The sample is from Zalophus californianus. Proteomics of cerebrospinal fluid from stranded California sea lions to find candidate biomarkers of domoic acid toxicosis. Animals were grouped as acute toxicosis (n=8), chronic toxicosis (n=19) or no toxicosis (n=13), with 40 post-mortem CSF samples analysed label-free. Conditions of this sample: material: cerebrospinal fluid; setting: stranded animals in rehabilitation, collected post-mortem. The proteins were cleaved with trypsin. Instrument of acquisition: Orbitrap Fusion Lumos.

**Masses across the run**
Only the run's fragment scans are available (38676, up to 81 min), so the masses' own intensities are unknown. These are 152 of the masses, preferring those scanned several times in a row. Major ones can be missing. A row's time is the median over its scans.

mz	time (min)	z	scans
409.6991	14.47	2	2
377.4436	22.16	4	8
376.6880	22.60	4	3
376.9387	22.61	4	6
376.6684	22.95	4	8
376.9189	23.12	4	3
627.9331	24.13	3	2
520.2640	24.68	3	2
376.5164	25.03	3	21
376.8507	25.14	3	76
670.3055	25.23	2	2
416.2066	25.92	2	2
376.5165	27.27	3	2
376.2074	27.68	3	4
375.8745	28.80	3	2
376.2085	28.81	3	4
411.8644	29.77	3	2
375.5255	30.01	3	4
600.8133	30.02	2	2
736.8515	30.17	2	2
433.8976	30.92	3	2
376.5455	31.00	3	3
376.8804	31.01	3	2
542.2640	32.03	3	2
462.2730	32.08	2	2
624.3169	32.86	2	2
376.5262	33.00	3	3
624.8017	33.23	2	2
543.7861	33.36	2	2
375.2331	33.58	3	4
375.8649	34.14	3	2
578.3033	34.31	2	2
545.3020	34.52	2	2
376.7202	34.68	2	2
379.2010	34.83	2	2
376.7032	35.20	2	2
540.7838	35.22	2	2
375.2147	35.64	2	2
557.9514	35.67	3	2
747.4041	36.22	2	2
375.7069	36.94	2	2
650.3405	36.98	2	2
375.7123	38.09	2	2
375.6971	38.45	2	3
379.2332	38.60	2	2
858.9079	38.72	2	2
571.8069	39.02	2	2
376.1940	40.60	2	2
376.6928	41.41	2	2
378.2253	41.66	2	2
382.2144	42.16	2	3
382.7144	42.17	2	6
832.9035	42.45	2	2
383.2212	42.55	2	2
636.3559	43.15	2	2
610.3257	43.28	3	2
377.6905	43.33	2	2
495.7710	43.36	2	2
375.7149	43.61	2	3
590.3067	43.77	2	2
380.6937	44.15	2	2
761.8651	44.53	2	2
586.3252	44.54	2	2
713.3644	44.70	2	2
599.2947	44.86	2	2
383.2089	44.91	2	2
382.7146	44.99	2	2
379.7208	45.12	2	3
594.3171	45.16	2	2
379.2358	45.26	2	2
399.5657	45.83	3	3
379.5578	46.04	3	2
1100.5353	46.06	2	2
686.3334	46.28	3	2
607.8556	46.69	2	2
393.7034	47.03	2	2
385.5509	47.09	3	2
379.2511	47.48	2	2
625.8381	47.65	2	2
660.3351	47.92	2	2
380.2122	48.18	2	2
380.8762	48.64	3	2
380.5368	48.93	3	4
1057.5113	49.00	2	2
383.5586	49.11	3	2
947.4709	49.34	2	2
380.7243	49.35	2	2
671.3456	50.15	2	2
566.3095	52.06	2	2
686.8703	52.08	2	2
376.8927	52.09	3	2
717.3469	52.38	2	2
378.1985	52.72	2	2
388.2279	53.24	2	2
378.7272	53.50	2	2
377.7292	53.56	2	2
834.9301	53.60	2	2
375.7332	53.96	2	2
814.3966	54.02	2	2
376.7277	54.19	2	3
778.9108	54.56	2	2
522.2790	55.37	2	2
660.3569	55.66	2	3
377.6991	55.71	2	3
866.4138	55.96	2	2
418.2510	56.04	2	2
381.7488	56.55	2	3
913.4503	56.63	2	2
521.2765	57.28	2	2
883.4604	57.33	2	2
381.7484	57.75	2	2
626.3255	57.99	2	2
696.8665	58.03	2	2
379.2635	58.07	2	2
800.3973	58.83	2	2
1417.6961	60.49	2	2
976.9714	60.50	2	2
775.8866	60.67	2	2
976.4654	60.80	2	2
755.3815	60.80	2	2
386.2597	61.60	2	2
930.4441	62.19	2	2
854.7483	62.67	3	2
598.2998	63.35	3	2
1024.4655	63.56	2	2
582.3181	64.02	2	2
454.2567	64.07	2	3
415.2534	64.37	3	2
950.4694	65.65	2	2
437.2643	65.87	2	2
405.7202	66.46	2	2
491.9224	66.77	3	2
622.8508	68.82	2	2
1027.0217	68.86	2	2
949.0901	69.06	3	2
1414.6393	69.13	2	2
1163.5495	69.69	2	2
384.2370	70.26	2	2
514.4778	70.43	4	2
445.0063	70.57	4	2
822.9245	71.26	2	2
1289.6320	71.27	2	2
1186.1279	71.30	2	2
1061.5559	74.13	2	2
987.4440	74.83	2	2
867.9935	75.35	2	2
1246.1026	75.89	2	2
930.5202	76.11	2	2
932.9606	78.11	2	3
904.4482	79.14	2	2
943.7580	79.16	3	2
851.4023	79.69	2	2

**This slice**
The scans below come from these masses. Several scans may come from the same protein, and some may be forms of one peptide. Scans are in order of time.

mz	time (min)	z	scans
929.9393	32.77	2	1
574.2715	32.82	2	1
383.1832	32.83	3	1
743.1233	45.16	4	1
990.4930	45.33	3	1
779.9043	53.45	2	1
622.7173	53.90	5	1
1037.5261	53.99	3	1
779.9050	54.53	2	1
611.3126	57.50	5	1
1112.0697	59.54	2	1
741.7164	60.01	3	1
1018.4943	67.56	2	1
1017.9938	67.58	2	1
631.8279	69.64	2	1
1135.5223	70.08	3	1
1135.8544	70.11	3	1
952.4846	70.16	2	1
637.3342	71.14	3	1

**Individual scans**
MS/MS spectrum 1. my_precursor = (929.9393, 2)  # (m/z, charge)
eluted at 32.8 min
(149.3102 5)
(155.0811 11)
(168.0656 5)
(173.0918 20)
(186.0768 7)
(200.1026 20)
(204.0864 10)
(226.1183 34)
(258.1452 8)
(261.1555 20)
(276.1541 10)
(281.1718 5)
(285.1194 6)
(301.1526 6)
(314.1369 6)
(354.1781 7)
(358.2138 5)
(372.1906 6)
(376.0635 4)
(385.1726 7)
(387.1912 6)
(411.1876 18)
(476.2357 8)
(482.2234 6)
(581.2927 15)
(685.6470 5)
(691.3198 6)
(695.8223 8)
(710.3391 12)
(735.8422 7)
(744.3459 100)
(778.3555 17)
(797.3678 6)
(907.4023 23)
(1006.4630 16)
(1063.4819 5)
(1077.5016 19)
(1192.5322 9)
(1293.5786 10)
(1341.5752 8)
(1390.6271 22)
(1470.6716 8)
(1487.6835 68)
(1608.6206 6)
Peak annotations: 276.1541 = y2 +EK; 476.2357 = y4 +AE; 691.3198 = y6 +SQ; 778.3555 = y7 +S; 907.4023 = y8 +E; 1006.4630 = y9 +V; 1077.5016 = y10 +A; 1192.5322 = y11 +D; 1293.5786 = y12 +T; 1390.6271 = y13 +P; 695.8223 = y13++; 1487.6835 = y14 +P; 744.3459 = y14++; 173.0918 = b2 +AT; 372.1906 = b4 +AQ; 258.1452 = y2-H2O; 387.1912 = y3-H2O; 1470.6716 = y14-NH3; 735.8422 = y14-NH3++; 155.0811 = b2-H2O; 226.1183 = b3-H2O; 354.1781 = b4-H2O; 200.1026 = internal-AQ; 301.1526 = internal-TAQ; 314.1369 = internal-PTD; 385.1726 = internal-PTDA; 411.1876 = internal-PPTD; 482.2234 = internal-PPTDA; 581.2927 = internal-PPTDAV
Proposed peptide: ATAQPPTDAVESSQAEEK
Estimated confidence: 99%
Close rivals: none close
Protein: Neuromodulin (GAP43, A0A6J2C9D1)

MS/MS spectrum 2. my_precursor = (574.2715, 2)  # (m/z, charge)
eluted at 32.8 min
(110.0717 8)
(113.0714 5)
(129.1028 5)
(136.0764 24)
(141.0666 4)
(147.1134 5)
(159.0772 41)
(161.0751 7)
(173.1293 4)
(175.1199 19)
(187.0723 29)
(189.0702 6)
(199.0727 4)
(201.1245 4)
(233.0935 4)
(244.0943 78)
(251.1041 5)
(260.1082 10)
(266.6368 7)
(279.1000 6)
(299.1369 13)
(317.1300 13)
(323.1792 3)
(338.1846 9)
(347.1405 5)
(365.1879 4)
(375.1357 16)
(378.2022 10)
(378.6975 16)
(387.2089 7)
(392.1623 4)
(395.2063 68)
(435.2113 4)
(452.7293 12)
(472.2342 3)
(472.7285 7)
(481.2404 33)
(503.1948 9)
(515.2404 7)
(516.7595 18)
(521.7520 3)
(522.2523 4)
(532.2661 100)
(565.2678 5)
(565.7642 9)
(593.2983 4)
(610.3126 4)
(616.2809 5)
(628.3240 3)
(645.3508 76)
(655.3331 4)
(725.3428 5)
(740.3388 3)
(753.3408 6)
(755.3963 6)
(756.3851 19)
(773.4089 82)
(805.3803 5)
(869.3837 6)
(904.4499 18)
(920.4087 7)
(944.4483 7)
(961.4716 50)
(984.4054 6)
Peak annotations: 175.1199 = y1 +R; 338.1846 = y2 +Y; 395.2063 = y3 +G; 532.2661 = y4 +H; 645.3508 = y5 +L; 323.1792 = y5++; 773.4089 = y6 +Q; 387.2089 = y6++; 904.4499 = y7 +M; 452.7293 = y7++; 961.4716 = y8 +G; 481.2404 = y8++; 516.7595 = y9++ +A; 187.0723 = b2 +DA; 244.0943 = b3 +G; 375.1357 = b4 +M; 503.1948 = b5 +Q; 616.2809 = b6 +L; 753.3408 = b7 +H; 515.2404 = y4-NH3; 628.3240 = y5-NH3; 756.3851 = y6-NH3; 378.6975 = y6-NH3++; 944.4483 = y8-NH3; 472.7285 = y8-NH3++; 159.0772 = a2; 347.1405 = a4; 725.3428 = a7; 565.2678 = prec-H2O++; 565.7642 = prec-NH3++; 161.0751 = internal-GM-CO; 189.0702 = internal-GM; 260.1082 = internal-MQ; 317.1300 = internal-GMQ; 110.0717 = imm H; 136.0764 = imm Y
Proposed peptide: DAGMQLHGYR
Estimated confidence: 99%
Close rivals: none close
Protein: Aspartate aminotransferase (GOT2, A0A6J2F845)
Likely also present: YDEM(ox)VESMK/2 at m/z 574.24, with 147.1134 = y1; 279.1000 = b2; 365.1879 = y3; 593.2983 = y5; 740.3388 = y6; 869.3837 = y7; 984.4054 = y8

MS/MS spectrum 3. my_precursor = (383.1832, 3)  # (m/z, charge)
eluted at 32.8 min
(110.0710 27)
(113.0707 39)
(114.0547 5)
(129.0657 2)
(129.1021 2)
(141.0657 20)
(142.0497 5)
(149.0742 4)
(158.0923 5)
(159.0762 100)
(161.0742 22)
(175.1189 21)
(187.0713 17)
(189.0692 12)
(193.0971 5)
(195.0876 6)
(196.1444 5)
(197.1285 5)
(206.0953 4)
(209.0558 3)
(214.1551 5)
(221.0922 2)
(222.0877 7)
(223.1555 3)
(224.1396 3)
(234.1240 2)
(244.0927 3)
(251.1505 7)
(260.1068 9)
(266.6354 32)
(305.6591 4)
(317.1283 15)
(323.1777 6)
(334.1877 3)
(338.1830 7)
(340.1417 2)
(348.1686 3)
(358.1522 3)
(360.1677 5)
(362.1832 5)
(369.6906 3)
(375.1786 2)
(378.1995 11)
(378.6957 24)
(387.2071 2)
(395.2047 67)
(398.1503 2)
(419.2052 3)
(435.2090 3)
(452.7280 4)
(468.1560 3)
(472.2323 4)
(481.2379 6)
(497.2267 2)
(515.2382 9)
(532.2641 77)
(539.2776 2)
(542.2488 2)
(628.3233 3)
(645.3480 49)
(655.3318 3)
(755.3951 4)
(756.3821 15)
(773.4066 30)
Same neutral mass as scan 2, at another charge and at about the same time. The peaks in common include scan 2's y3, y4, y5, y5++, y6, y6++, y7++ and y8++.
Peak annotations: 175.1189 = y1 +R; 338.1830 = y2 +Y; 395.2047 = y3 +G; 532.2641 = y4 +H; 266.6354 = y4++; 645.3480 = y5 +L; 323.1777 = y5++; 773.4066 = y6 +Q; 387.2071 = y6++; 452.7280 = y7++ +M; 481.2379 = y8++ +G; 187.0713 = b2 +DA; 244.0927 = b3 +G; 158.0923 = y1-NH3; 515.2382 = y4-NH3; 628.3233 = y5-NH3; 756.3821 = y6-NH3; 378.6957 = y6-NH3++; 159.0762 = a2; 129.0657 = internal-AG; 161.0742 = internal-GM-CO; 189.0692 = internal-GM; 193.0971 = internal-GY-CO; 195.0876 = internal-HG; 221.0922 = internal-GY; 223.1555 = internal-LH-CO; 251.1505 = internal-LH; 260.1068 = internal-MQ; 317.1283 = internal-GMQ; 358.1522 = internal-HGY; 110.0710 = imm H
Proposed peptide: DAGMQLHGYR
Estimated confidence: 99%
Close rivals: none close
Protein: Aspartate aminotransferase (GOT2, A0A6J2F845)

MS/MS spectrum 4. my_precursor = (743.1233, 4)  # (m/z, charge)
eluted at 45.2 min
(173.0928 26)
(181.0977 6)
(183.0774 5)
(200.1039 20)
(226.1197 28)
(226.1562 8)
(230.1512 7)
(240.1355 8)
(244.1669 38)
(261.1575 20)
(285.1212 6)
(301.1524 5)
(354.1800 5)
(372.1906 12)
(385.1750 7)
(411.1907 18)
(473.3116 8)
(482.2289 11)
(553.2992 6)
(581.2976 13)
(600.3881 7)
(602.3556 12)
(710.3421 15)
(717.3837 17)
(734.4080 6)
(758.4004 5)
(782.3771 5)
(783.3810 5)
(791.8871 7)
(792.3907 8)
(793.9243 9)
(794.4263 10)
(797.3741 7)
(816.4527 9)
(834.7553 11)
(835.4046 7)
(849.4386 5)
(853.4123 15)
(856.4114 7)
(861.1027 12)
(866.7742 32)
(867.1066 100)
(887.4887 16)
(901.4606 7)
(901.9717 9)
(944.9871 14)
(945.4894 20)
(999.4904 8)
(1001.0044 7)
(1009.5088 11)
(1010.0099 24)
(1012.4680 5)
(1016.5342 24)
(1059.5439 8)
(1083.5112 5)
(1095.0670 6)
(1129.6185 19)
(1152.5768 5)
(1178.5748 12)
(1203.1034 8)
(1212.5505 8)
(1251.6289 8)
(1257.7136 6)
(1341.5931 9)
Peak annotations: 244.1669 = y2 +PK; 473.3116 = y4 +TK; 602.3556 = y5 +E; 717.3837 = y6 +D; 816.4527 = y7 +V; 887.4887 = y8 +A; 1016.5342 = y9 +E; 1129.6185 = y10 +I; 1257.7136 = y11 +K; 758.4004 = y13++ +EE; 793.9243 = y14++ +A; 944.9871 = y17++ +SSQ; 1009.5088 = y18++ +E; 866.7742 = y24+++; 173.0928 = b2 +AT; 372.1906 = b4 +AQ; 782.3771 = b8; 853.4123 = b9 +A; 226.1562 = y2-H2O; 849.4386 = y15-NH3++; 226.1197 = b3-H2O; 354.1800 = b4-H2O; 835.4046 = b9-H2O; 200.1039 = internal-AQ; 230.1512 = internal-TK; 301.1524 = internal-TAQ; 385.1750 = internal-PTDA; 411.1907 = internal-PPTD; 482.2289 = internal-PPTDA; 581.2976 = internal-PPTDAV; 783.3810 = b8 isotope; 794.4263 = y14++ isotope; 945.4894 = y17++ isotope; 1010.0099 = y18++ isotope
Proposed peptide: ATAQPPTDAVESSQAEEKIEAVDETKPK
Estimated confidence: 99%
Close rivals: none close
Protein: Neuromodulin (GAP43, A0A6J2C9D1)

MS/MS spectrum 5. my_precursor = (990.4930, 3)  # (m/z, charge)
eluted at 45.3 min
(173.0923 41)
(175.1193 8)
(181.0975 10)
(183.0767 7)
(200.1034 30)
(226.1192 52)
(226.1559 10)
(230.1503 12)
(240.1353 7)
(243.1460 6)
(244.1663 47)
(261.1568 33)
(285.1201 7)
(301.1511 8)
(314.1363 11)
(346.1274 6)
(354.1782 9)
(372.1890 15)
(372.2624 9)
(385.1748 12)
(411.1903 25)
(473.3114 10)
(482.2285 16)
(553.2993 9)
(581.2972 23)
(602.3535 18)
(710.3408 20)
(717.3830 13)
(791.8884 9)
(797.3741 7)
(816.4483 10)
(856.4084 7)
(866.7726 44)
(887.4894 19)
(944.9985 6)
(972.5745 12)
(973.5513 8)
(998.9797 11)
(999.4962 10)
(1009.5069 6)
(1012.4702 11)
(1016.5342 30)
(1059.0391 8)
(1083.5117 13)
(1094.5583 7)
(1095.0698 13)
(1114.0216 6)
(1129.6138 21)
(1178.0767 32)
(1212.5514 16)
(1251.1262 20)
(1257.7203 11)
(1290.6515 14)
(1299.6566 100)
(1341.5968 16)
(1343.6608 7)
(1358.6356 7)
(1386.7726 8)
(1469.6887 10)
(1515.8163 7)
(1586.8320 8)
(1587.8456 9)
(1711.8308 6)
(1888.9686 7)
Same neutral mass as scan 4, at another charge and at about the same time. Shared peaks include scan 4's y6, y7, y8, y9, y10, y11, y17++ and y18++.
Peak annotations: 244.1663 = y2 +PK; 372.2624 = y3 +K; 473.3114 = y4 +T; 602.3535 = y5 +E; 717.3830 = y6 +D; 816.4483 = y7 +V; 887.4894 = y8 +A; 1016.5342 = y9 +E; 1129.6138 = y10 +I; 1257.7203 = y11 +K; 1386.7726 = y12 +E; 1515.8163 = y13 +E; 1586.8320 = y14 +A; 1888.9686 = y17 +SSQ; 944.9985 = y17++; 1009.5069 = y18++ +E; 1059.0391 = y19++ +V; 1094.5583 = y20++ +A; 1251.1262 = y23++ +PTD; 1299.6566 = y24++ +P; 173.0923 = b2 +AT; 372.1890 = b4 +AQ; 226.1559 = y2-H2O; 999.4962 = y9-NH3; 1290.6515 = y24-H2O++; 226.1192 = b3-H2O; 354.1782 = b4-H2O; 200.1034 = internal-AQ; 230.1503 = internal-TK; 301.1511 = internal-TAQ; 314.1363 = internal-PTD; 346.1274 = internal-DET; 385.1748 = internal-PTDA; 411.1903 = internal-PPTD; 482.2285 = internal-PPTDA; 581.2972 = internal-PPTDAV; 1587.8456 = y14 isotope
Proposed peptide: ATAQPPTDAVESSQAEEKIEAVDETKPK
Estimated confidence: 99%
Close rivals: none close
Protein: Neuromodulin (GAP43, A0A6J2C9D1)

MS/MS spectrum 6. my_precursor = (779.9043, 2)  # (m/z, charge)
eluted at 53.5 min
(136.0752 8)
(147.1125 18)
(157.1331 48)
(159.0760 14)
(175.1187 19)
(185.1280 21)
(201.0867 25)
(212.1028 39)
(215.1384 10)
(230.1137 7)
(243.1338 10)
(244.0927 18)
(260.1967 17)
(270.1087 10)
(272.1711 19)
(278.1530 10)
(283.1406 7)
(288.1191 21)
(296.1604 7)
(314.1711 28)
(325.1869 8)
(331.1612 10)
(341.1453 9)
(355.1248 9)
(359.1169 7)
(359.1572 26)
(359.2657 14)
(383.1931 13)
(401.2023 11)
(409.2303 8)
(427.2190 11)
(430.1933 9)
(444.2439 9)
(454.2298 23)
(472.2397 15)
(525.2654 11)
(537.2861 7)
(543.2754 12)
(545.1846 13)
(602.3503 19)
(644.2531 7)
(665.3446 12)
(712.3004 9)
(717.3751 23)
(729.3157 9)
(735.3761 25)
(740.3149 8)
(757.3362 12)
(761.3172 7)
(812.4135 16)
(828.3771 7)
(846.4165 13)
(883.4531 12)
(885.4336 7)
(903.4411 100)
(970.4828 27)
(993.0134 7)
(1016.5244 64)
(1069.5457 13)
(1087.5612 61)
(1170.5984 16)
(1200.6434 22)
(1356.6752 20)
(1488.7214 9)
Peak annotations: 147.1125 = y1 +K; 260.1967 = y2 +L; 359.2657 = y3 +V; 602.3503 = y5 +NE; 717.3751 = y6 +D; 846.4165 = y7 +E; 903.4411 = y8 +G; 1016.5244 = y9 +L; 1087.5612 = y10 +A; 1200.6434 = y11 +L; 665.3446 = y12++ +E; 159.0760 = b2 +AS; 230.1137 = b3 +A; 359.1572 = b4 +E; 472.2397 = b5 +L; 543.2754 = b6 +A; 885.4336 = y8-H2O; 1069.5457 = y10-H2O; 735.3761 = y14-H2O++; 212.1028 = b3-H2O; 341.1453 = b4-H2O; 454.2298 = b5-H2O; 525.2654 = b6-H2O; 331.1612 = a4; 444.2439 = a5; 157.1331 = internal-LA-CO; 185.1280 = internal-LA; 201.0867 = internal-AE; 215.1384 = internal-EL-CO; 243.1338 = internal-EL; 244.0927 = internal-NE; 270.1087 = internal-SAE-H2O; 288.1191 = internal-SAE; 296.1604 = internal-AEL-H2O; 314.1711 = internal-AEL; 359.1169 = internal-EDN; 401.2023 = internal-SAEL
Proposed peptide: ASAELALGEDNEVLK
Estimated confidence: 99%
Close rivals: none close
Protein: Aspartate aminotransferase (GOT2, A0A6J2F845)

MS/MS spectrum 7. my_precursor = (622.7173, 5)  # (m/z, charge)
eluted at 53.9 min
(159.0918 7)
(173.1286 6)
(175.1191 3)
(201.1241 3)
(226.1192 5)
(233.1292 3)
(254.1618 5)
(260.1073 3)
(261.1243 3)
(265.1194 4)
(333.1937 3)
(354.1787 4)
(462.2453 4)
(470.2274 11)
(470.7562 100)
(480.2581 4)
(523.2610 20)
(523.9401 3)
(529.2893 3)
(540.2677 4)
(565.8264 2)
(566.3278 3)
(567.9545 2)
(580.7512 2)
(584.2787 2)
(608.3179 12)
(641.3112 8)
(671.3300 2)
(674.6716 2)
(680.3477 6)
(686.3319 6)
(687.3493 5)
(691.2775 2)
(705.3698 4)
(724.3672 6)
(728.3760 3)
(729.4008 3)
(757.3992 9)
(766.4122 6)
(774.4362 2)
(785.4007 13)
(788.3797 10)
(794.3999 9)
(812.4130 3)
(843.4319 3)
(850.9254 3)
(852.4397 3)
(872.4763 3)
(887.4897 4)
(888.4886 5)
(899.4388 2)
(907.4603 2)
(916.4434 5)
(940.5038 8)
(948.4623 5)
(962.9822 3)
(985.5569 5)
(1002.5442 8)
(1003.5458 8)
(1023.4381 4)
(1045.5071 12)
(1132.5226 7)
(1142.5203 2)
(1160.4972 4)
Peak annotations: 333.1937 = y2 +WK; 687.3493 = y5 +PEQ; 940.5038 = y7 +PR; 470.7562 = y7++; 705.3698 = y12++; 850.9254 = b15++; 462.2453 = y7-NH3++; 354.1787 = internal-PQQ; 470.2274 = internal-PTGVD; 480.2581 = internal-PRPE; 608.3179 = internal-PRPEQ; 794.3999 = internal-PRPEQW; 159.0918 = imm W
Proposed peptide: MPQQSVLLLHAC(cam)AHNPTGVDPRPEQWK
Estimated confidence: 90%
Close rivals: none close
Protein: Aspartate aminotransferase (GOT2, A0A6J2F845)

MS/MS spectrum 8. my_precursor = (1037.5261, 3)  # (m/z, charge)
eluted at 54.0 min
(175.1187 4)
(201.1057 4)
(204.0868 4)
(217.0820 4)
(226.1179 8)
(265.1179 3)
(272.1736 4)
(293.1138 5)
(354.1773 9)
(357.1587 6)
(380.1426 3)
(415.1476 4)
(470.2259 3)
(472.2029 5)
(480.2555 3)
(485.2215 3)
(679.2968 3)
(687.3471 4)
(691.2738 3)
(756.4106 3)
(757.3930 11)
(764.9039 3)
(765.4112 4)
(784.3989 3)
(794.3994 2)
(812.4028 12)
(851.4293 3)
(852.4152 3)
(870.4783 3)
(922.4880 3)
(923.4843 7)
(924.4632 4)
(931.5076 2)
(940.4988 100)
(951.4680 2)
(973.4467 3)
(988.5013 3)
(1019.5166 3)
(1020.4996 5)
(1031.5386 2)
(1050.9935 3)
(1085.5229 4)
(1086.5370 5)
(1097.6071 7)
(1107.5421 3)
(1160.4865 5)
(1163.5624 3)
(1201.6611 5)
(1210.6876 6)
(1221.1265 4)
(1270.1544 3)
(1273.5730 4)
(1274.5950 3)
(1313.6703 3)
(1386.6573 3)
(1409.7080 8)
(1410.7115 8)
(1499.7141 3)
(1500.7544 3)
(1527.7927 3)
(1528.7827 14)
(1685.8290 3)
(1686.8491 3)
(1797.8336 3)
Peak annotations: 687.3471 = y5; 940.4988 = y7 +PR; 1409.7080 = y12; 1163.5624 = y20++; 357.1587 = b3 +MPQ; 485.2215 = b4 +Q; 784.3989 = b7 +SVL; 1085.5229 = b20++; 922.4880 = y7-H2O; 923.4843 = y7-NH3; 973.4467 = y17-NH3++; 1201.6611 = b11-NH3; 1019.5166 = b19-NH3++; 201.1057 = a2; 756.4106 = a7; 226.1179 = internal-PQ; 354.1773 = internal-PQQ; 470.2259 = internal-PTGVD; 480.2555 = internal-PRPE; 1410.7115 = y12 isotope
Proposed peptide: MPQQSVLLLHAC(cam)AHNPTGVDPRPEQWK picked at isotope +1
Estimated confidence: 50%
Close rivals: MPQQSVLLLHAC(cam)AHN(deam)PTGVDPRPEQWK (confidence 5%); something unlisted (confidence 45%)
A deamidated peptide is hard to tell from a heavier isotope of the unmodified one.
Protein: Aspartate aminotransferase (GOT2, A0A6J2F845), if the peptide is right

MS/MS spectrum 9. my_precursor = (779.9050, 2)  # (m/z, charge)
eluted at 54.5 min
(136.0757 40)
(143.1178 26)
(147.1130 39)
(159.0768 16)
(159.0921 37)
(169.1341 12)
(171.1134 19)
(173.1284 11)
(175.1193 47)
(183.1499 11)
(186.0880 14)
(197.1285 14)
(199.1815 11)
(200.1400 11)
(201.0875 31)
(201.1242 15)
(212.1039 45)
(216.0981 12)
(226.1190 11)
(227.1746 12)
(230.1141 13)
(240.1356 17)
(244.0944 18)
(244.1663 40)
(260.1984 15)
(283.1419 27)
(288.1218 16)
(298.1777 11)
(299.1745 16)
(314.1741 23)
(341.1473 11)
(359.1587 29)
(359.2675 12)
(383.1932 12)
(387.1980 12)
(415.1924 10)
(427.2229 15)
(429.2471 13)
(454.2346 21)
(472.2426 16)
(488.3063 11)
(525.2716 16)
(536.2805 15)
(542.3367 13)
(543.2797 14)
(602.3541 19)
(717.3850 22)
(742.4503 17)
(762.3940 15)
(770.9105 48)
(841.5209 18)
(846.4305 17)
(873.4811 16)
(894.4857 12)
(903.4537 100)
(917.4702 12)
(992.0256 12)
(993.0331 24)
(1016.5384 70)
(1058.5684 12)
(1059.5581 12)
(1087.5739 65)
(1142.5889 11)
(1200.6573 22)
Same precursor as scan 6. The peaks in common include that scan's y3, y5, y6, y7, y8, y9, y10 and y11.
Peak annotations: 147.1130 = y1 +K; 260.1984 = y2 +L; 359.2675 = y3 +V; 488.3063 = y4 +E; 602.3541 = y5 +N; 717.3850 = y6 +D; 846.4305 = y7 +E; 903.4537 = y8 +G; 1016.5384 = y9 +L; 1087.5739 = y10 +A; 1200.6573 = y11 +L; 159.0768 = b2 +AS; 230.1141 = b3 +A; 359.1587 = b4 +E; 472.2426 = b5 +L; 543.2797 = b6 +A; 212.1039 = b3-H2O; 341.1473 = b4-H2O; 454.2346 = b5-H2O; 525.2716 = b6-H2O; 770.9105 = prec-H2O++; 143.1178 = internal-LG-CO; 171.1134 = internal-LG; 201.0875 = internal-AE; 216.0981 = internal-NE-CO; 244.0944 = internal-NE; 288.1218 = internal-SAE; 314.1741 = internal-AEL
Proposed peptide: ASAELALGEDNEVLK
Estimated confidence: 99%
Close rivals: none close
Protein: Aspartate aminotransferase (GOT2, A0A6J2F845)

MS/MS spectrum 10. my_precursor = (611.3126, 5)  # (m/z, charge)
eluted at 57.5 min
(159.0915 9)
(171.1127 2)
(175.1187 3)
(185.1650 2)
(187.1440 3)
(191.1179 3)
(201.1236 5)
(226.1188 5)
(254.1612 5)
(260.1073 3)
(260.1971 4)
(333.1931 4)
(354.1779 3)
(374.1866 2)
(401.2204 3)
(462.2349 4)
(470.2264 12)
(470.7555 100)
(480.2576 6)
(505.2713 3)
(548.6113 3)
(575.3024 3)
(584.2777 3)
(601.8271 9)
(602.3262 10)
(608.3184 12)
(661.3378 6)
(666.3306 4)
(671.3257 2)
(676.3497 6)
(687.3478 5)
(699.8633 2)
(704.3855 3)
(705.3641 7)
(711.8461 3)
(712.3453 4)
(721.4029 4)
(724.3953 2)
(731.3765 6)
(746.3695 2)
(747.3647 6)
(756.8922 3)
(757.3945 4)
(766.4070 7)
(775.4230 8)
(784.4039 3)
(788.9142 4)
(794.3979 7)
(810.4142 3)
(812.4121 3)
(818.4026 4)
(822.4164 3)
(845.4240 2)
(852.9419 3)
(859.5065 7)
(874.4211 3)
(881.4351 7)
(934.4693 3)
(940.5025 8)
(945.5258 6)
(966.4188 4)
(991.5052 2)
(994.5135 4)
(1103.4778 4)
Relative to scan 7, the neutral mass is about 57.02 Da lighter. The peaks in common include scan 7's y2, y5, y7, y7++ and y12++. Moved by the same mass, divided by the ion's charge: that scan's b15++ to 822.4164.
Peak annotations: 333.1931 = y2 +WK; 687.3478 = y5 +PEQ; 940.5025 = y7 +PR; 470.7555 = y7++; 705.3641 = y12++; 671.3257 = b6; 784.4039 = b7 +L; 661.3378 = b12++; 822.4164 = b15++ +AHN; 548.6113 = b15+++; 226.1188 = internal-PQ; 254.1612 = internal-PR; 354.1779 = internal-PQQ; 470.2264 = internal-PTGVD; 480.2576 = internal-PRPE; 608.3184 = internal-PRPEQ; 794.3979 = internal-PRPEQW; 159.0915 = imm W
Proposed peptide: MPQQSVLLLHACAHNPTGVDPRPEQWK
Estimated confidence: 90%
Close rivals: none close
Protein: Aspartate aminotransferase (GOT2, A0A6J2F845)

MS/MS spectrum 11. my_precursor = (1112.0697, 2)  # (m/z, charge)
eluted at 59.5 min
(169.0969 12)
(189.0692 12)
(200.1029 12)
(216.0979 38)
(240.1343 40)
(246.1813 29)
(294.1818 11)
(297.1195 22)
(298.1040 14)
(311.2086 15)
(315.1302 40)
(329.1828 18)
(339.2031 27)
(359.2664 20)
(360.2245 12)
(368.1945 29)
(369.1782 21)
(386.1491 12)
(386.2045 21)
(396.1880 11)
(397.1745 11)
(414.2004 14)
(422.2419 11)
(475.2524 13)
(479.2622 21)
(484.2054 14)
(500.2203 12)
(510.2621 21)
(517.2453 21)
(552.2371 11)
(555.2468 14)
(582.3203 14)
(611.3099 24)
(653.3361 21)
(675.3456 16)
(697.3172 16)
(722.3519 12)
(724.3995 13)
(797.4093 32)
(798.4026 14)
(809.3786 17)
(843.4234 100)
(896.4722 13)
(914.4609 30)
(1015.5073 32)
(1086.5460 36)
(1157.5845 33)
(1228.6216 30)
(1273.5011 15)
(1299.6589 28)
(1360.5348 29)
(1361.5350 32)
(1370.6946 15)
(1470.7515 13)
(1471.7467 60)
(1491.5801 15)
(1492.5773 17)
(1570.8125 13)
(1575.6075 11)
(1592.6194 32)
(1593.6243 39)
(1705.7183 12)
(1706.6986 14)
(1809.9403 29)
Peak annotations: 360.2245 = y4; 475.2524 = y5 +D; 843.4234 = y9; 914.4609 = y10 +A; 1015.5073 = y11 +T; 1086.5460 = y12 +A; 1157.5845 = y13 +A; 1228.6216 = y14 +A; 1299.6589 = y15 +A; 1370.6946 = y16 +A; 1471.7467 = y17 +T; 1570.8125 = y18 +V; 1809.9403 = y21 +PAA; 200.1029 = b2 +QA; 315.1302 = b3 +D; 414.2004 = b4 +V; 896.4722 = y21-H2O++; 297.1195 = b3-H2O; 298.1040 = b3-NH3; 396.1880 = b4-H2O; 397.1745 = b4-NH3; 386.2045 = a4; 169.0969 = internal-PA; 240.1343 = internal-PAA; 339.2031 = internal-VPAA; 369.1782 = internal-PAAE; 484.2054 = internal-PAAED; 555.2468 = internal-PAAEDA
Proposed peptide: QADVPAAVTAAAAATAPAAEDAAAK
Estimated confidence: 99%
Close rivals: none close
Protein: Neuromodulin (GAP43, A0A6J2C9D1)
Likely also present: GMSQLITMSC(cam)GSC(cam)SNENAFK/2 at m/z 1111.47, with 189.0692 = b2; 294.1818 = y2; 479.2622 = y4; 517.2453 = b5; 722.3519 = y6; 809.3786 = y7; 1273.5011 = y11; 1360.5348 = y12; 1491.5801 = y13; 1592.6194 = y14

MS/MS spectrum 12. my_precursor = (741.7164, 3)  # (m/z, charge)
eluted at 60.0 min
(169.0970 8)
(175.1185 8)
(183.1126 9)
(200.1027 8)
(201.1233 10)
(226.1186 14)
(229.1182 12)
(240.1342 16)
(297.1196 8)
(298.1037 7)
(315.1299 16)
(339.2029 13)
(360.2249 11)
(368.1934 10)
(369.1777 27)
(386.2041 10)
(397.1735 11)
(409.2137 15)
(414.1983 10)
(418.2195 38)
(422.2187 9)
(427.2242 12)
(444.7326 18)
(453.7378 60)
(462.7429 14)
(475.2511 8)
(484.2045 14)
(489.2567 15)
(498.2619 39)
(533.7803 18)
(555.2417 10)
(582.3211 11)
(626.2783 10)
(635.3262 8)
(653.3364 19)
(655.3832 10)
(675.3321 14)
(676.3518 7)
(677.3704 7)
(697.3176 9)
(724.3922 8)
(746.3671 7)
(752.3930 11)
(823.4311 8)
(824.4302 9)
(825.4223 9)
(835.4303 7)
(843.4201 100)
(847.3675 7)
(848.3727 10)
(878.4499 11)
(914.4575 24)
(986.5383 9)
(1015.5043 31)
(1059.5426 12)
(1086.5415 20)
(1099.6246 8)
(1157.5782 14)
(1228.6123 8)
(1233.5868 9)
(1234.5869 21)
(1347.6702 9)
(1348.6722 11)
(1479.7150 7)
The same neutral mass as scan 11, in a different charge state and at about the same time. The peaks in common include that scan's y4, y5, y9, y10, y11, y12, y13 and y14.
Peak annotations: 360.2249 = y4; 475.2511 = y5 +D; 675.3321 = y7 +AE; 746.3671 = y8 +A; 843.4201 = y9 +P; 914.4575 = y10 +A; 1015.5043 = y11 +T; 1086.5415 = y12 +A; 1157.5782 = y13 +A; 1228.6123 = y14 +A; 200.1027 = b2 +QA; 315.1299 = b3 +D; 414.1983 = b4 +V; 752.3930 = b8; 201.1233 = y2-NH3; 297.1196 = b3-H2O; 298.1037 = b3-NH3; 397.1735 = b4-NH3; 835.4303 = b9-H2O; 386.2041 = a4; 240.1342 = internal-PAA; 339.2029 = internal-VPAA; 369.1777 = internal-PAAE; 484.2045 = internal-PAAED; 555.2417 = internal-PAAEDA
Proposed peptide: QADVPAAVTAAAAATAPAAEDAAAK
Estimated confidence: 99%
Close rivals: none close
Protein: Neuromodulin (GAP43, A0A6J2C9D1)

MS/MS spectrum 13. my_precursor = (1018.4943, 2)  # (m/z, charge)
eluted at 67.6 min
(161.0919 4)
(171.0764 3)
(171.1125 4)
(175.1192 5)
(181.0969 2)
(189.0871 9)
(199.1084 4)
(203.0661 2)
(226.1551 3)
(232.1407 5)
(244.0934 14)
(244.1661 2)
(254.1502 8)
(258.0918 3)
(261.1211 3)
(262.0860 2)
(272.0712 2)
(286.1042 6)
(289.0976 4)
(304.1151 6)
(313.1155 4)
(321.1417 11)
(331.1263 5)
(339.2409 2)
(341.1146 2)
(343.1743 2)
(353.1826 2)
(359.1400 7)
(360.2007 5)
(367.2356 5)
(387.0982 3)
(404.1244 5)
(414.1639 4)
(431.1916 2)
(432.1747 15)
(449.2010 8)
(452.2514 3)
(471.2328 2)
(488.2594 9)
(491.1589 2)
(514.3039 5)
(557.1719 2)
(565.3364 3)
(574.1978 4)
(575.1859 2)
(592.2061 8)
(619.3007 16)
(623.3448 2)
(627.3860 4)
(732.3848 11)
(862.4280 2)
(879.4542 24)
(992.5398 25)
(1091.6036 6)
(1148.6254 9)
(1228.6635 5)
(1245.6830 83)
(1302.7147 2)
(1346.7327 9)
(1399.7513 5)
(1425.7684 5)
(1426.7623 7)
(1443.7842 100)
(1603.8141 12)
Peak annotations: 175.1192 = y1 +R; 232.1407 = y2 +G; 360.2007 = y3 +Q; 488.2594 = y4 +Q; 619.3007 = y5 +M; 732.3848 = y6 +L; 879.4542 = y7 +F; 992.5398 = y8 +I; 1091.6036 = y9 +V; 1148.6254 = y10 +G; 1245.6830 = y11 +P; 623.3448 = y11++; 1346.7327 = y12 +T; 1443.7842 = y13 +P; 1603.8141 = y14 +C(cam); 189.0871 = b2 +TS; 304.1151 = b3 +D; 432.1747 = b4 +Q; 592.2061 = b5 +C(cam); 343.1743 = y3-NH3; 471.2328 = y4-NH3; 862.4280 = y7-NH3; 1228.6635 = y11-NH3; 1425.7684 = y13-H2O; 1426.7623 = y13-NH3; 171.0764 = b2-H2O; 286.1042 = b3-H2O; 414.1639 = b4-H2O; 574.1978 = b5-H2O; 161.0919 = a2; 171.1125 = internal-PT-CO; 181.0969 = internal-PT-H2O; 199.1084 = internal-PT; 203.0661 = internal-SD; 244.0934 = internal-DQ; 254.1502 = internal-PGV; 258.0918 = internal-C(cam)P; 289.0976 = internal-QC(cam); 313.1155 = internal-SDQ-H2O; 331.1263 = internal-SDQ; 353.1826 = internal-PTPG; 359.1400 = internal-C(cam)PT; 367.2356 = internal-PGVI; 404.1244 = internal-DQC(cam); 452.2514 = internal-PTPGV; 491.1589 = internal-SDQC(cam); 514.3039 = internal-PGVIF; 565.3364 = internal-PTPGVI; 627.3860 = internal-PGVIFL
Proposed peptide: TSDQC(cam)PTPGVIFLMQQGR picked at isotope +1
Estimated confidence: 99%
Close rivals: none close
Protein: Regakine-1-like (LOC113939711, A0A6J2FQ28)

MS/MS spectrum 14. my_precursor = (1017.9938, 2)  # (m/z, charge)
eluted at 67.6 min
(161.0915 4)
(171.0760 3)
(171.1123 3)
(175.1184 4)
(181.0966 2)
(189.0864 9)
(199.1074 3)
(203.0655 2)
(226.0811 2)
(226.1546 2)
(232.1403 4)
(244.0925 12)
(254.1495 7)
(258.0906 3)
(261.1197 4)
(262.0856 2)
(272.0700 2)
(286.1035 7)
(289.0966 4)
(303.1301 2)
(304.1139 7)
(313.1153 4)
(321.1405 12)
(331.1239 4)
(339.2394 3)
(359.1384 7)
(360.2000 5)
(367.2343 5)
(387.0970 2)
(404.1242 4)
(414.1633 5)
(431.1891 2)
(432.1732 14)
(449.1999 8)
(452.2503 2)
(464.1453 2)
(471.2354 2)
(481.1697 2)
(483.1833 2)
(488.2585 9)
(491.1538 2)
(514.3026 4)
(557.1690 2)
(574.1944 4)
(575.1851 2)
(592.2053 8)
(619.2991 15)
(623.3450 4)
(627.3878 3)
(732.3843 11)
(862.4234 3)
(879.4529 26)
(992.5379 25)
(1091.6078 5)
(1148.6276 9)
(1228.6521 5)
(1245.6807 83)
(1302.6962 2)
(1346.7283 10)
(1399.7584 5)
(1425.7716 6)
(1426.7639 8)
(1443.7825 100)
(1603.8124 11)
Peak annotations: 175.1184 = y1 +R; 232.1403 = y2 +G; 360.2000 = y3 +Q; 488.2585 = y4 +Q; 619.2991 = y5 +M; 732.3843 = y6 +L; 879.4529 = y7 +F; 992.5379 = y8 +I; 1091.6078 = y9 +V; 1148.6276 = y10 +G; 1245.6807 = y11 +P; 623.3450 = y11++; 1346.7283 = y12 +T; 1443.7825 = y13 +P; 1603.8124 = y14 +C(cam); 189.0864 = b2 +TS; 304.1139 = b3 +D; 432.1732 = b4 +Q; 592.2053 = b5 +C(cam); 471.2354 = y4-NH3; 862.4234 = y7-NH3; 1228.6521 = y11-NH3; 1425.7716 = y13-H2O; 1426.7639 = y13-NH3; 171.0760 = b2-H2O; 286.1035 = b3-H2O; 414.1633 = b4-H2O; 574.1944 = b5-H2O; 161.0915 = a2; 171.1123 = internal-PT-CO; 181.0966 = internal-PT-H2O; 199.1074 = internal-PT; 203.0655 = internal-SD; 244.0925 = internal-DQ; 254.1495 = internal-PGV; 258.0906 = internal-C(cam)P; 289.0966 = internal-QC(cam); 313.1153 = internal-SDQ-H2O; 331.1239 = internal-SDQ; 359.1384 = internal-C(cam)PT; 367.2343 = internal-PGVI; 404.1242 = internal-DQC(cam); 452.2503 = internal-PTPGV; 491.1538 = internal-SDQC(cam); 514.3026 = internal-PGVIF; 627.3878 = internal-PGVIFL
Proposed peptide: TSDQC(cam)PTPGVIFLMQQGR
Estimated confidence: 99%
Close rivals: none close
Protein: Regakine-1-like (LOC113939711, A0A6J2FQ28)

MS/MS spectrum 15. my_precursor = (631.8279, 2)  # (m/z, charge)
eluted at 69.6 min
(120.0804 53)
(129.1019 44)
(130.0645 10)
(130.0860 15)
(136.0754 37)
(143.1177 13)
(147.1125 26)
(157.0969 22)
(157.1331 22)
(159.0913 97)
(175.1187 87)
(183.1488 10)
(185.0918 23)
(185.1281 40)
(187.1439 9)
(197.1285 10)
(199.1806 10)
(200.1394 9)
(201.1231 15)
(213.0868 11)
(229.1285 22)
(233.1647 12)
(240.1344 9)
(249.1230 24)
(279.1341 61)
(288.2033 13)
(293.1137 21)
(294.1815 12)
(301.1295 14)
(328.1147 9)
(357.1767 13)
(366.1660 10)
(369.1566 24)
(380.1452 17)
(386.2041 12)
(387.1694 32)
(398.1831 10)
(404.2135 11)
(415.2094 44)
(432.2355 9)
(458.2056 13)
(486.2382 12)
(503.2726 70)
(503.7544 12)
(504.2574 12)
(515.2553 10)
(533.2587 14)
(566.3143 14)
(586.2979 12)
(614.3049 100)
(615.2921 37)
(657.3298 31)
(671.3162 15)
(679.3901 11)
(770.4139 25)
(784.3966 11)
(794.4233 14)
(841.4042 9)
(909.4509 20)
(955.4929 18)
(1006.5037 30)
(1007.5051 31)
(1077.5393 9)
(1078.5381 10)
Peak annotations: 175.1187 = y1 +R; 288.2033 = y2 +I; 357.1767 = b4; 143.1177 = a2; 200.1394 = a3
Proposed peptide: IGGESVGDLM(ox)IR
Estimated confidence: 60%
Close rivals: something unlisted (confidence 40%)
Protein: LOW QUALITY PROTEIN: contactin-6 (CNTN6, A0A6J2CNC2), if the peptide is right

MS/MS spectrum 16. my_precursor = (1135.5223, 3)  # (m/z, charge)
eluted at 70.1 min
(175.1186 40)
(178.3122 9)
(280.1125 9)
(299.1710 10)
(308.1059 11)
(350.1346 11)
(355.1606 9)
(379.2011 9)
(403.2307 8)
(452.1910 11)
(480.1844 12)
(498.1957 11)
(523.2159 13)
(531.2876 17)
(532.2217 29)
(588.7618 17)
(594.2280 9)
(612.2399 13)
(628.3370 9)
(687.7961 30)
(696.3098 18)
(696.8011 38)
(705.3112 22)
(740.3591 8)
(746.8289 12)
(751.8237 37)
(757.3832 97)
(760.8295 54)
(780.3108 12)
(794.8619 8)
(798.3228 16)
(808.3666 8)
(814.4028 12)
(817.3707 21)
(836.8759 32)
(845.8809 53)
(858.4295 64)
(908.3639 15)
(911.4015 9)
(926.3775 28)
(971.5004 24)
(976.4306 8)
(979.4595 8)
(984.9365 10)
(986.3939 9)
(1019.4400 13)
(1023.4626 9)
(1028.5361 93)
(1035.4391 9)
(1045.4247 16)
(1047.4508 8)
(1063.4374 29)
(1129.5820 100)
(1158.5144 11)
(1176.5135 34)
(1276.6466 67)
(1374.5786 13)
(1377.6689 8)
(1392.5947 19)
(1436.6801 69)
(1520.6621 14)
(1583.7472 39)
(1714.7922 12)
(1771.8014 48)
Peak annotations: 175.1186 = y1 +R; 403.2307 = y3 +VE; 531.2876 = y4 +Q; 757.3832 = y6 +PE; 379.2011 = y6++; 858.4295 = y7 +T; 971.5004 = y8 +L; 1028.5361 = y9 +G; 1129.5820 = y10 +T; 1276.6466 = y11 +F; 1436.6801 = y12 +C(cam); 1583.7472 = y13 +F; 1714.7922 = y14 +M; 1771.8014 = y15 +G; 498.1957 = b5; 612.2399 = b6 +N; 798.3228 = b7 +W; 926.3775 = b8 +Q; 1063.4374 = b9 +H; 532.2217 = b9++; 1176.5135 = b10 +I; 588.7618 = b10++; 1392.5947 = b12 +TD; 696.8011 = b12++; 1520.6621 = b13 +Q; 760.8295 = b13++; 817.3707 = b14++ +I; 845.8809 = b15++ +G; 911.4015 = b16++ +M; 984.9365 = b17++ +F; 740.3591 = y6-NH3; 480.1844 = b5-H2O; 594.2280 = b6-H2O; 780.3108 = b7-H2O; 908.3639 = b8-H2O; 1045.4247 = b9-H2O; 523.2159 = b9-H2O++; 1158.5144 = b10-H2O; 1374.5786 = b12-H2O; 687.7961 = b12-H2O++; 751.8237 = b13-H2O++; 808.3666 = b14-H2O++; 836.8759 = b15-H2O++; 976.4306 = b17-NH3++; 1035.4391 = a9; 280.1125 = internal-FC(cam)-CO; 299.1710 = internal-QIG; 308.1059 = internal-FC(cam); 355.1606 = internal-PEQ
Proposed peptide: EGSSHNWQHITDQIGMFC(cam)FTGLTPEQVER
Estimated confidence: 99%
Close rivals: none close
Protein: Aspartate aminotransferase (GOT2, A0A6J2F845)

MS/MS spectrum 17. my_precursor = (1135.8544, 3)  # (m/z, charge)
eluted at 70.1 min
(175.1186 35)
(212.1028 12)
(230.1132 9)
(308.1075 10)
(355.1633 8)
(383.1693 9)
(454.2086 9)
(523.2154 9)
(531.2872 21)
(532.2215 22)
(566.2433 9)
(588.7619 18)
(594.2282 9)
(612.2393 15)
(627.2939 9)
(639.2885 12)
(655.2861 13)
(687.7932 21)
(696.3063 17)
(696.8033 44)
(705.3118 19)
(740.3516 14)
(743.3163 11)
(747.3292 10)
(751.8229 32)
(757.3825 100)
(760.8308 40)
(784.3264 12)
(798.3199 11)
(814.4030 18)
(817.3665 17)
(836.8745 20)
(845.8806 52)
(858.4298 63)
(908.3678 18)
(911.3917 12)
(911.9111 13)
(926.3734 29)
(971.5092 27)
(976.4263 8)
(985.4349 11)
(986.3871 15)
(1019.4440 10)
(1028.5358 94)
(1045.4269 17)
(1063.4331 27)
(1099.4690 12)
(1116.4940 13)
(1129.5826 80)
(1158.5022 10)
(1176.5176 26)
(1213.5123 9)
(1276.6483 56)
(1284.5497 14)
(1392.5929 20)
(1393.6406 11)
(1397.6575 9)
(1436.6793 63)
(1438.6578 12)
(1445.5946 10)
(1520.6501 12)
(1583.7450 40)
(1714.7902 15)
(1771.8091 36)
Peak annotations: 175.1186 = y1 +R; 531.2872 = y4 +QVE; 757.3825 = y6 +PE; 858.4298 = y7 +T; 971.5092 = y8 +L; 1028.5358 = y9 +G; 1129.5826 = y10 +T; 1276.6483 = y11 +F; 1436.6793 = y12 +C(cam); 1583.7450 = y13 +F; 1714.7902 = y14 +M; 1771.8091 = y15 +G; 612.2393 = b6; 798.3199 = b7 +W; 926.3734 = b8 +Q; 1063.4331 = b9 +H; 532.2215 = b9++; 1176.5176 = b10 +I; 588.7619 = b10++; 639.2885 = b11++ +T; 1392.5929 = b12 +D; 696.8033 = b12++; 1520.6501 = b13 +Q; 760.8308 = b13++; 817.3665 = b14++ +I; 845.8806 = b15++ +G; 740.3516 = y6-NH3; 594.2282 = b6-H2O; 908.3678 = b8-H2O; 1045.4269 = b9-H2O; 523.2154 = b9-H2O++; 1158.5022 = b10-H2O; 687.7932 = b12-H2O++; 751.8229 = b13-H2O++; 836.8745 = b15-H2O++; 976.4263 = b17-NH3++; 308.1075 = internal-FC(cam); 355.1633 = internal-PEQ; 566.2433 = internal-HNWQ
Proposed peptide: EGSSHNWQHITDQIGMFC(cam)FTGLTPEQVER picked at isotope +1
Estimated confidence: 99%
Close rivals: none close
Protein: Aspartate aminotransferase (GOT2, A0A6J2F845)

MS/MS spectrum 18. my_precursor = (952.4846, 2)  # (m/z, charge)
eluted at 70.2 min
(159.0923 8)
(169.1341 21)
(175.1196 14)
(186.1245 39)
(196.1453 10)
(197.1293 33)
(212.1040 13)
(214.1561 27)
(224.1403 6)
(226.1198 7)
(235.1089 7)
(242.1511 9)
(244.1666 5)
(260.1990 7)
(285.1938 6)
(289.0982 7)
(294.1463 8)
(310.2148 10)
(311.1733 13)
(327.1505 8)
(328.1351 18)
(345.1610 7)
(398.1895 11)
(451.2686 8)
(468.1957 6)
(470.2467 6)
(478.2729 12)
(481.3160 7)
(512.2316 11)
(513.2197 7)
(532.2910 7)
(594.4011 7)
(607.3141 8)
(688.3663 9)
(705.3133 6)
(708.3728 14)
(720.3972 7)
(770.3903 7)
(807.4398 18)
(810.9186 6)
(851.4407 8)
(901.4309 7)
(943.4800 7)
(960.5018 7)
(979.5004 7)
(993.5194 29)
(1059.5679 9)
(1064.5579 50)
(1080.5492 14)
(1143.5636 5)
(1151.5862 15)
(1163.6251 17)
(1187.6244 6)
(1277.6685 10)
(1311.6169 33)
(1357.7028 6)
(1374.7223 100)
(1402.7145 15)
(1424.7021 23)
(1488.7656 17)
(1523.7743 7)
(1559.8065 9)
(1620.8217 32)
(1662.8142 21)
Peak annotations: 175.1196 = y1 +R; 451.2686 = y3 +YI; 708.3728 = y5 +QE; 807.4398 = y6 +V; 993.5194 = y7 +W; 1064.5579 = y8 +A; 1163.6251 = y9 +V; 1277.6685 = y10 +N; 1374.7223 = y11 +P; 1488.7656 = y12 +N; 1559.8065 = y13 +A; 1662.8142 = y14 +C; 242.1511 = b2 +QI; 345.1610 = b3 +C; 1357.7028 = y11-NH3; 224.1403 = b2-H2O; 327.1505 = b3-H2O; 328.1351 = b3-NH3; 398.1895 = b4-H2O; 512.2316 = b5-H2O; 513.2197 = b5-NH3; 214.1561 = a2; 943.4800 = prec-H2O++; 212.1040 = internal-NP; 289.0982 = internal-CAN; 311.1733 = internal-PNV; 159.0923 = imm W
Proposed peptide: QICANPNVAWVQEYIR
Estimated confidence: 99%
Close rivals: none close
Protein: Regakine-1-like (LOC113939711, A0A6J2FQ28)

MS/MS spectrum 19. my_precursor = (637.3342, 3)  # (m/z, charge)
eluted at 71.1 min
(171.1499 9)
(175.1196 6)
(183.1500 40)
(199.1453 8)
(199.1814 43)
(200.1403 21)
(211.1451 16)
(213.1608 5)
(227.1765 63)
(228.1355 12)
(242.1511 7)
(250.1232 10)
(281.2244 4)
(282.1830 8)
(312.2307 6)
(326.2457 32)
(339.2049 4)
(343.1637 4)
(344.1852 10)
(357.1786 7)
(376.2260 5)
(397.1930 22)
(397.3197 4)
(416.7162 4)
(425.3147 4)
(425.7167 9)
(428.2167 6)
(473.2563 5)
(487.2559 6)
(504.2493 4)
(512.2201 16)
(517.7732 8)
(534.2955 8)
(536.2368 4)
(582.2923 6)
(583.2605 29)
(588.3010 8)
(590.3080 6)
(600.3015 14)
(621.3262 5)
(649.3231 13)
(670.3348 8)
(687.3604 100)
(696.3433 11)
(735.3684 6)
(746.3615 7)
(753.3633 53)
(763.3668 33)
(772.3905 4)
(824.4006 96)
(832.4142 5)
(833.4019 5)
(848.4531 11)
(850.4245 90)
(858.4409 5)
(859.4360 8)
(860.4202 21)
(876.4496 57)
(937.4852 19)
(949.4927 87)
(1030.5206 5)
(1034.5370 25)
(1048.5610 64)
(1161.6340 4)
Peak annotations: 250.1232 = y2 +CK; 397.1930 = y3 +F; 512.2201 = y4 +D; 583.2605 = y5 +A; 696.3433 = y6 +L; 753.3633 = y7 +G; 824.4006 = y8 +A; 937.4852 = y9 +I; 1034.5370 = y10 +P; 517.7732 = y10++; 228.1355 = b2 +NL; 343.1637 = b3 +D; 600.3015 = b5 +KE; 763.3668 = b6 +Y; 876.4496 = b7 +L; 487.2559 = b8++ +P; 582.2923 = b5-H2O; 858.4409 = b7-H2O; 200.1403 = a2; 735.3684 = a6; 848.4531 = a7; 242.1511 = internal-IAG; 282.1830 = internal-PIA; 339.2049 = internal-PIAG; 357.1786 = internal-GLAD; 534.2955 = internal-KEYL; 536.2368 = internal-DKEY
Proposed peptide: NLDKEYLPIAGLADFCK
Estimated confidence: 99%
Close rivals: none close
Protein: Aspartate aminotransferase (GOT2, A0A6J2F845)

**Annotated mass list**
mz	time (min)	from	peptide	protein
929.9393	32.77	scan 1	ATAQPPTDAVESSQAEEK	GAP43
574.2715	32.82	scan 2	DAGMQLHGYR	GOT2
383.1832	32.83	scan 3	DAGMQLHGYR	GOT2
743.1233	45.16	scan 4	ATAQPPTDAVESSQAEEKIEAVDETKPK	GAP43
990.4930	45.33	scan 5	ATAQPPTDAVESSQAEEKIEAVDETKPK	GAP43
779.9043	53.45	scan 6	ASAELALGEDNEVLK	GOT2
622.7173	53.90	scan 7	MPQQSVLLLHAC(cam)AHNPTGVDPRPEQWK	GOT2
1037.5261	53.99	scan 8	MPQQSVLLLHAC(cam)AHNPTGVDPRPEQWK picked at isotope +1 (uncertain)	GOT2, if the peptide is right
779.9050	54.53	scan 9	ASAELALGEDNEVLK	GOT2
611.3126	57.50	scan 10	MPQQSVLLLHACAHNPTGVDPRPEQWK	GOT2
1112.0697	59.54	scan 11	QADVPAAVTAAAAATAPAAEDAAAK	GAP43
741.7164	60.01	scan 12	QADVPAAVTAAAAATAPAAEDAAAK	GAP43
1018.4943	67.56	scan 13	TSDQC(cam)PTPGVIFLMQQGR picked at isotope +1	Regakine-1-like (A0A6J2FQ28)
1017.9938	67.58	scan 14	TSDQC(cam)PTPGVIFLMQQGR	Regakine-1-like (A0A6J2FQ28)
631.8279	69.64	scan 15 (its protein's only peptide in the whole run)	IGGESVGDLM(ox)IR (uncertain)	CNTN6, if the peptide is right (rests on one peptide)
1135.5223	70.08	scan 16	EGSSHNWQHITDQIGMFC(cam)FTGLTPEQVER	GOT2
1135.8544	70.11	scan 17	EGSSHNWQHITDQIGMFC(cam)FTGLTPEQVER picked at isotope +1	GOT2
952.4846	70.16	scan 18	QICANPNVAWVQEYIR	Regakine-1-like (A0A6J2FQ28)
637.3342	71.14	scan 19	NLDKEYLPIAGLADFCK	GOT2

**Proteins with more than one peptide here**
- Scans 1, 4, 5, 11 and 12: 3 peptides of Neuromodulin (GAP43, A0A6J2C9D1). These scans cover residues 170-222 of its 242 residues.
- Scans 2, 3, 6, 7, 9, 10, 16, 17 and 19: 5 peptides of Aspartate aminotransferase (GOT2, A0A6J2F845). These scans cover residues 91-122, 171-180, 201-227 and 365-393 of its 430 residues. Scan 8 may belong here too.
- Scans 13, 14 and 18: 2 peptides of Regakine-1-like (LOC113939711, A0A6J2FQ28). These scans cover residues 54-87 of its 107 residues.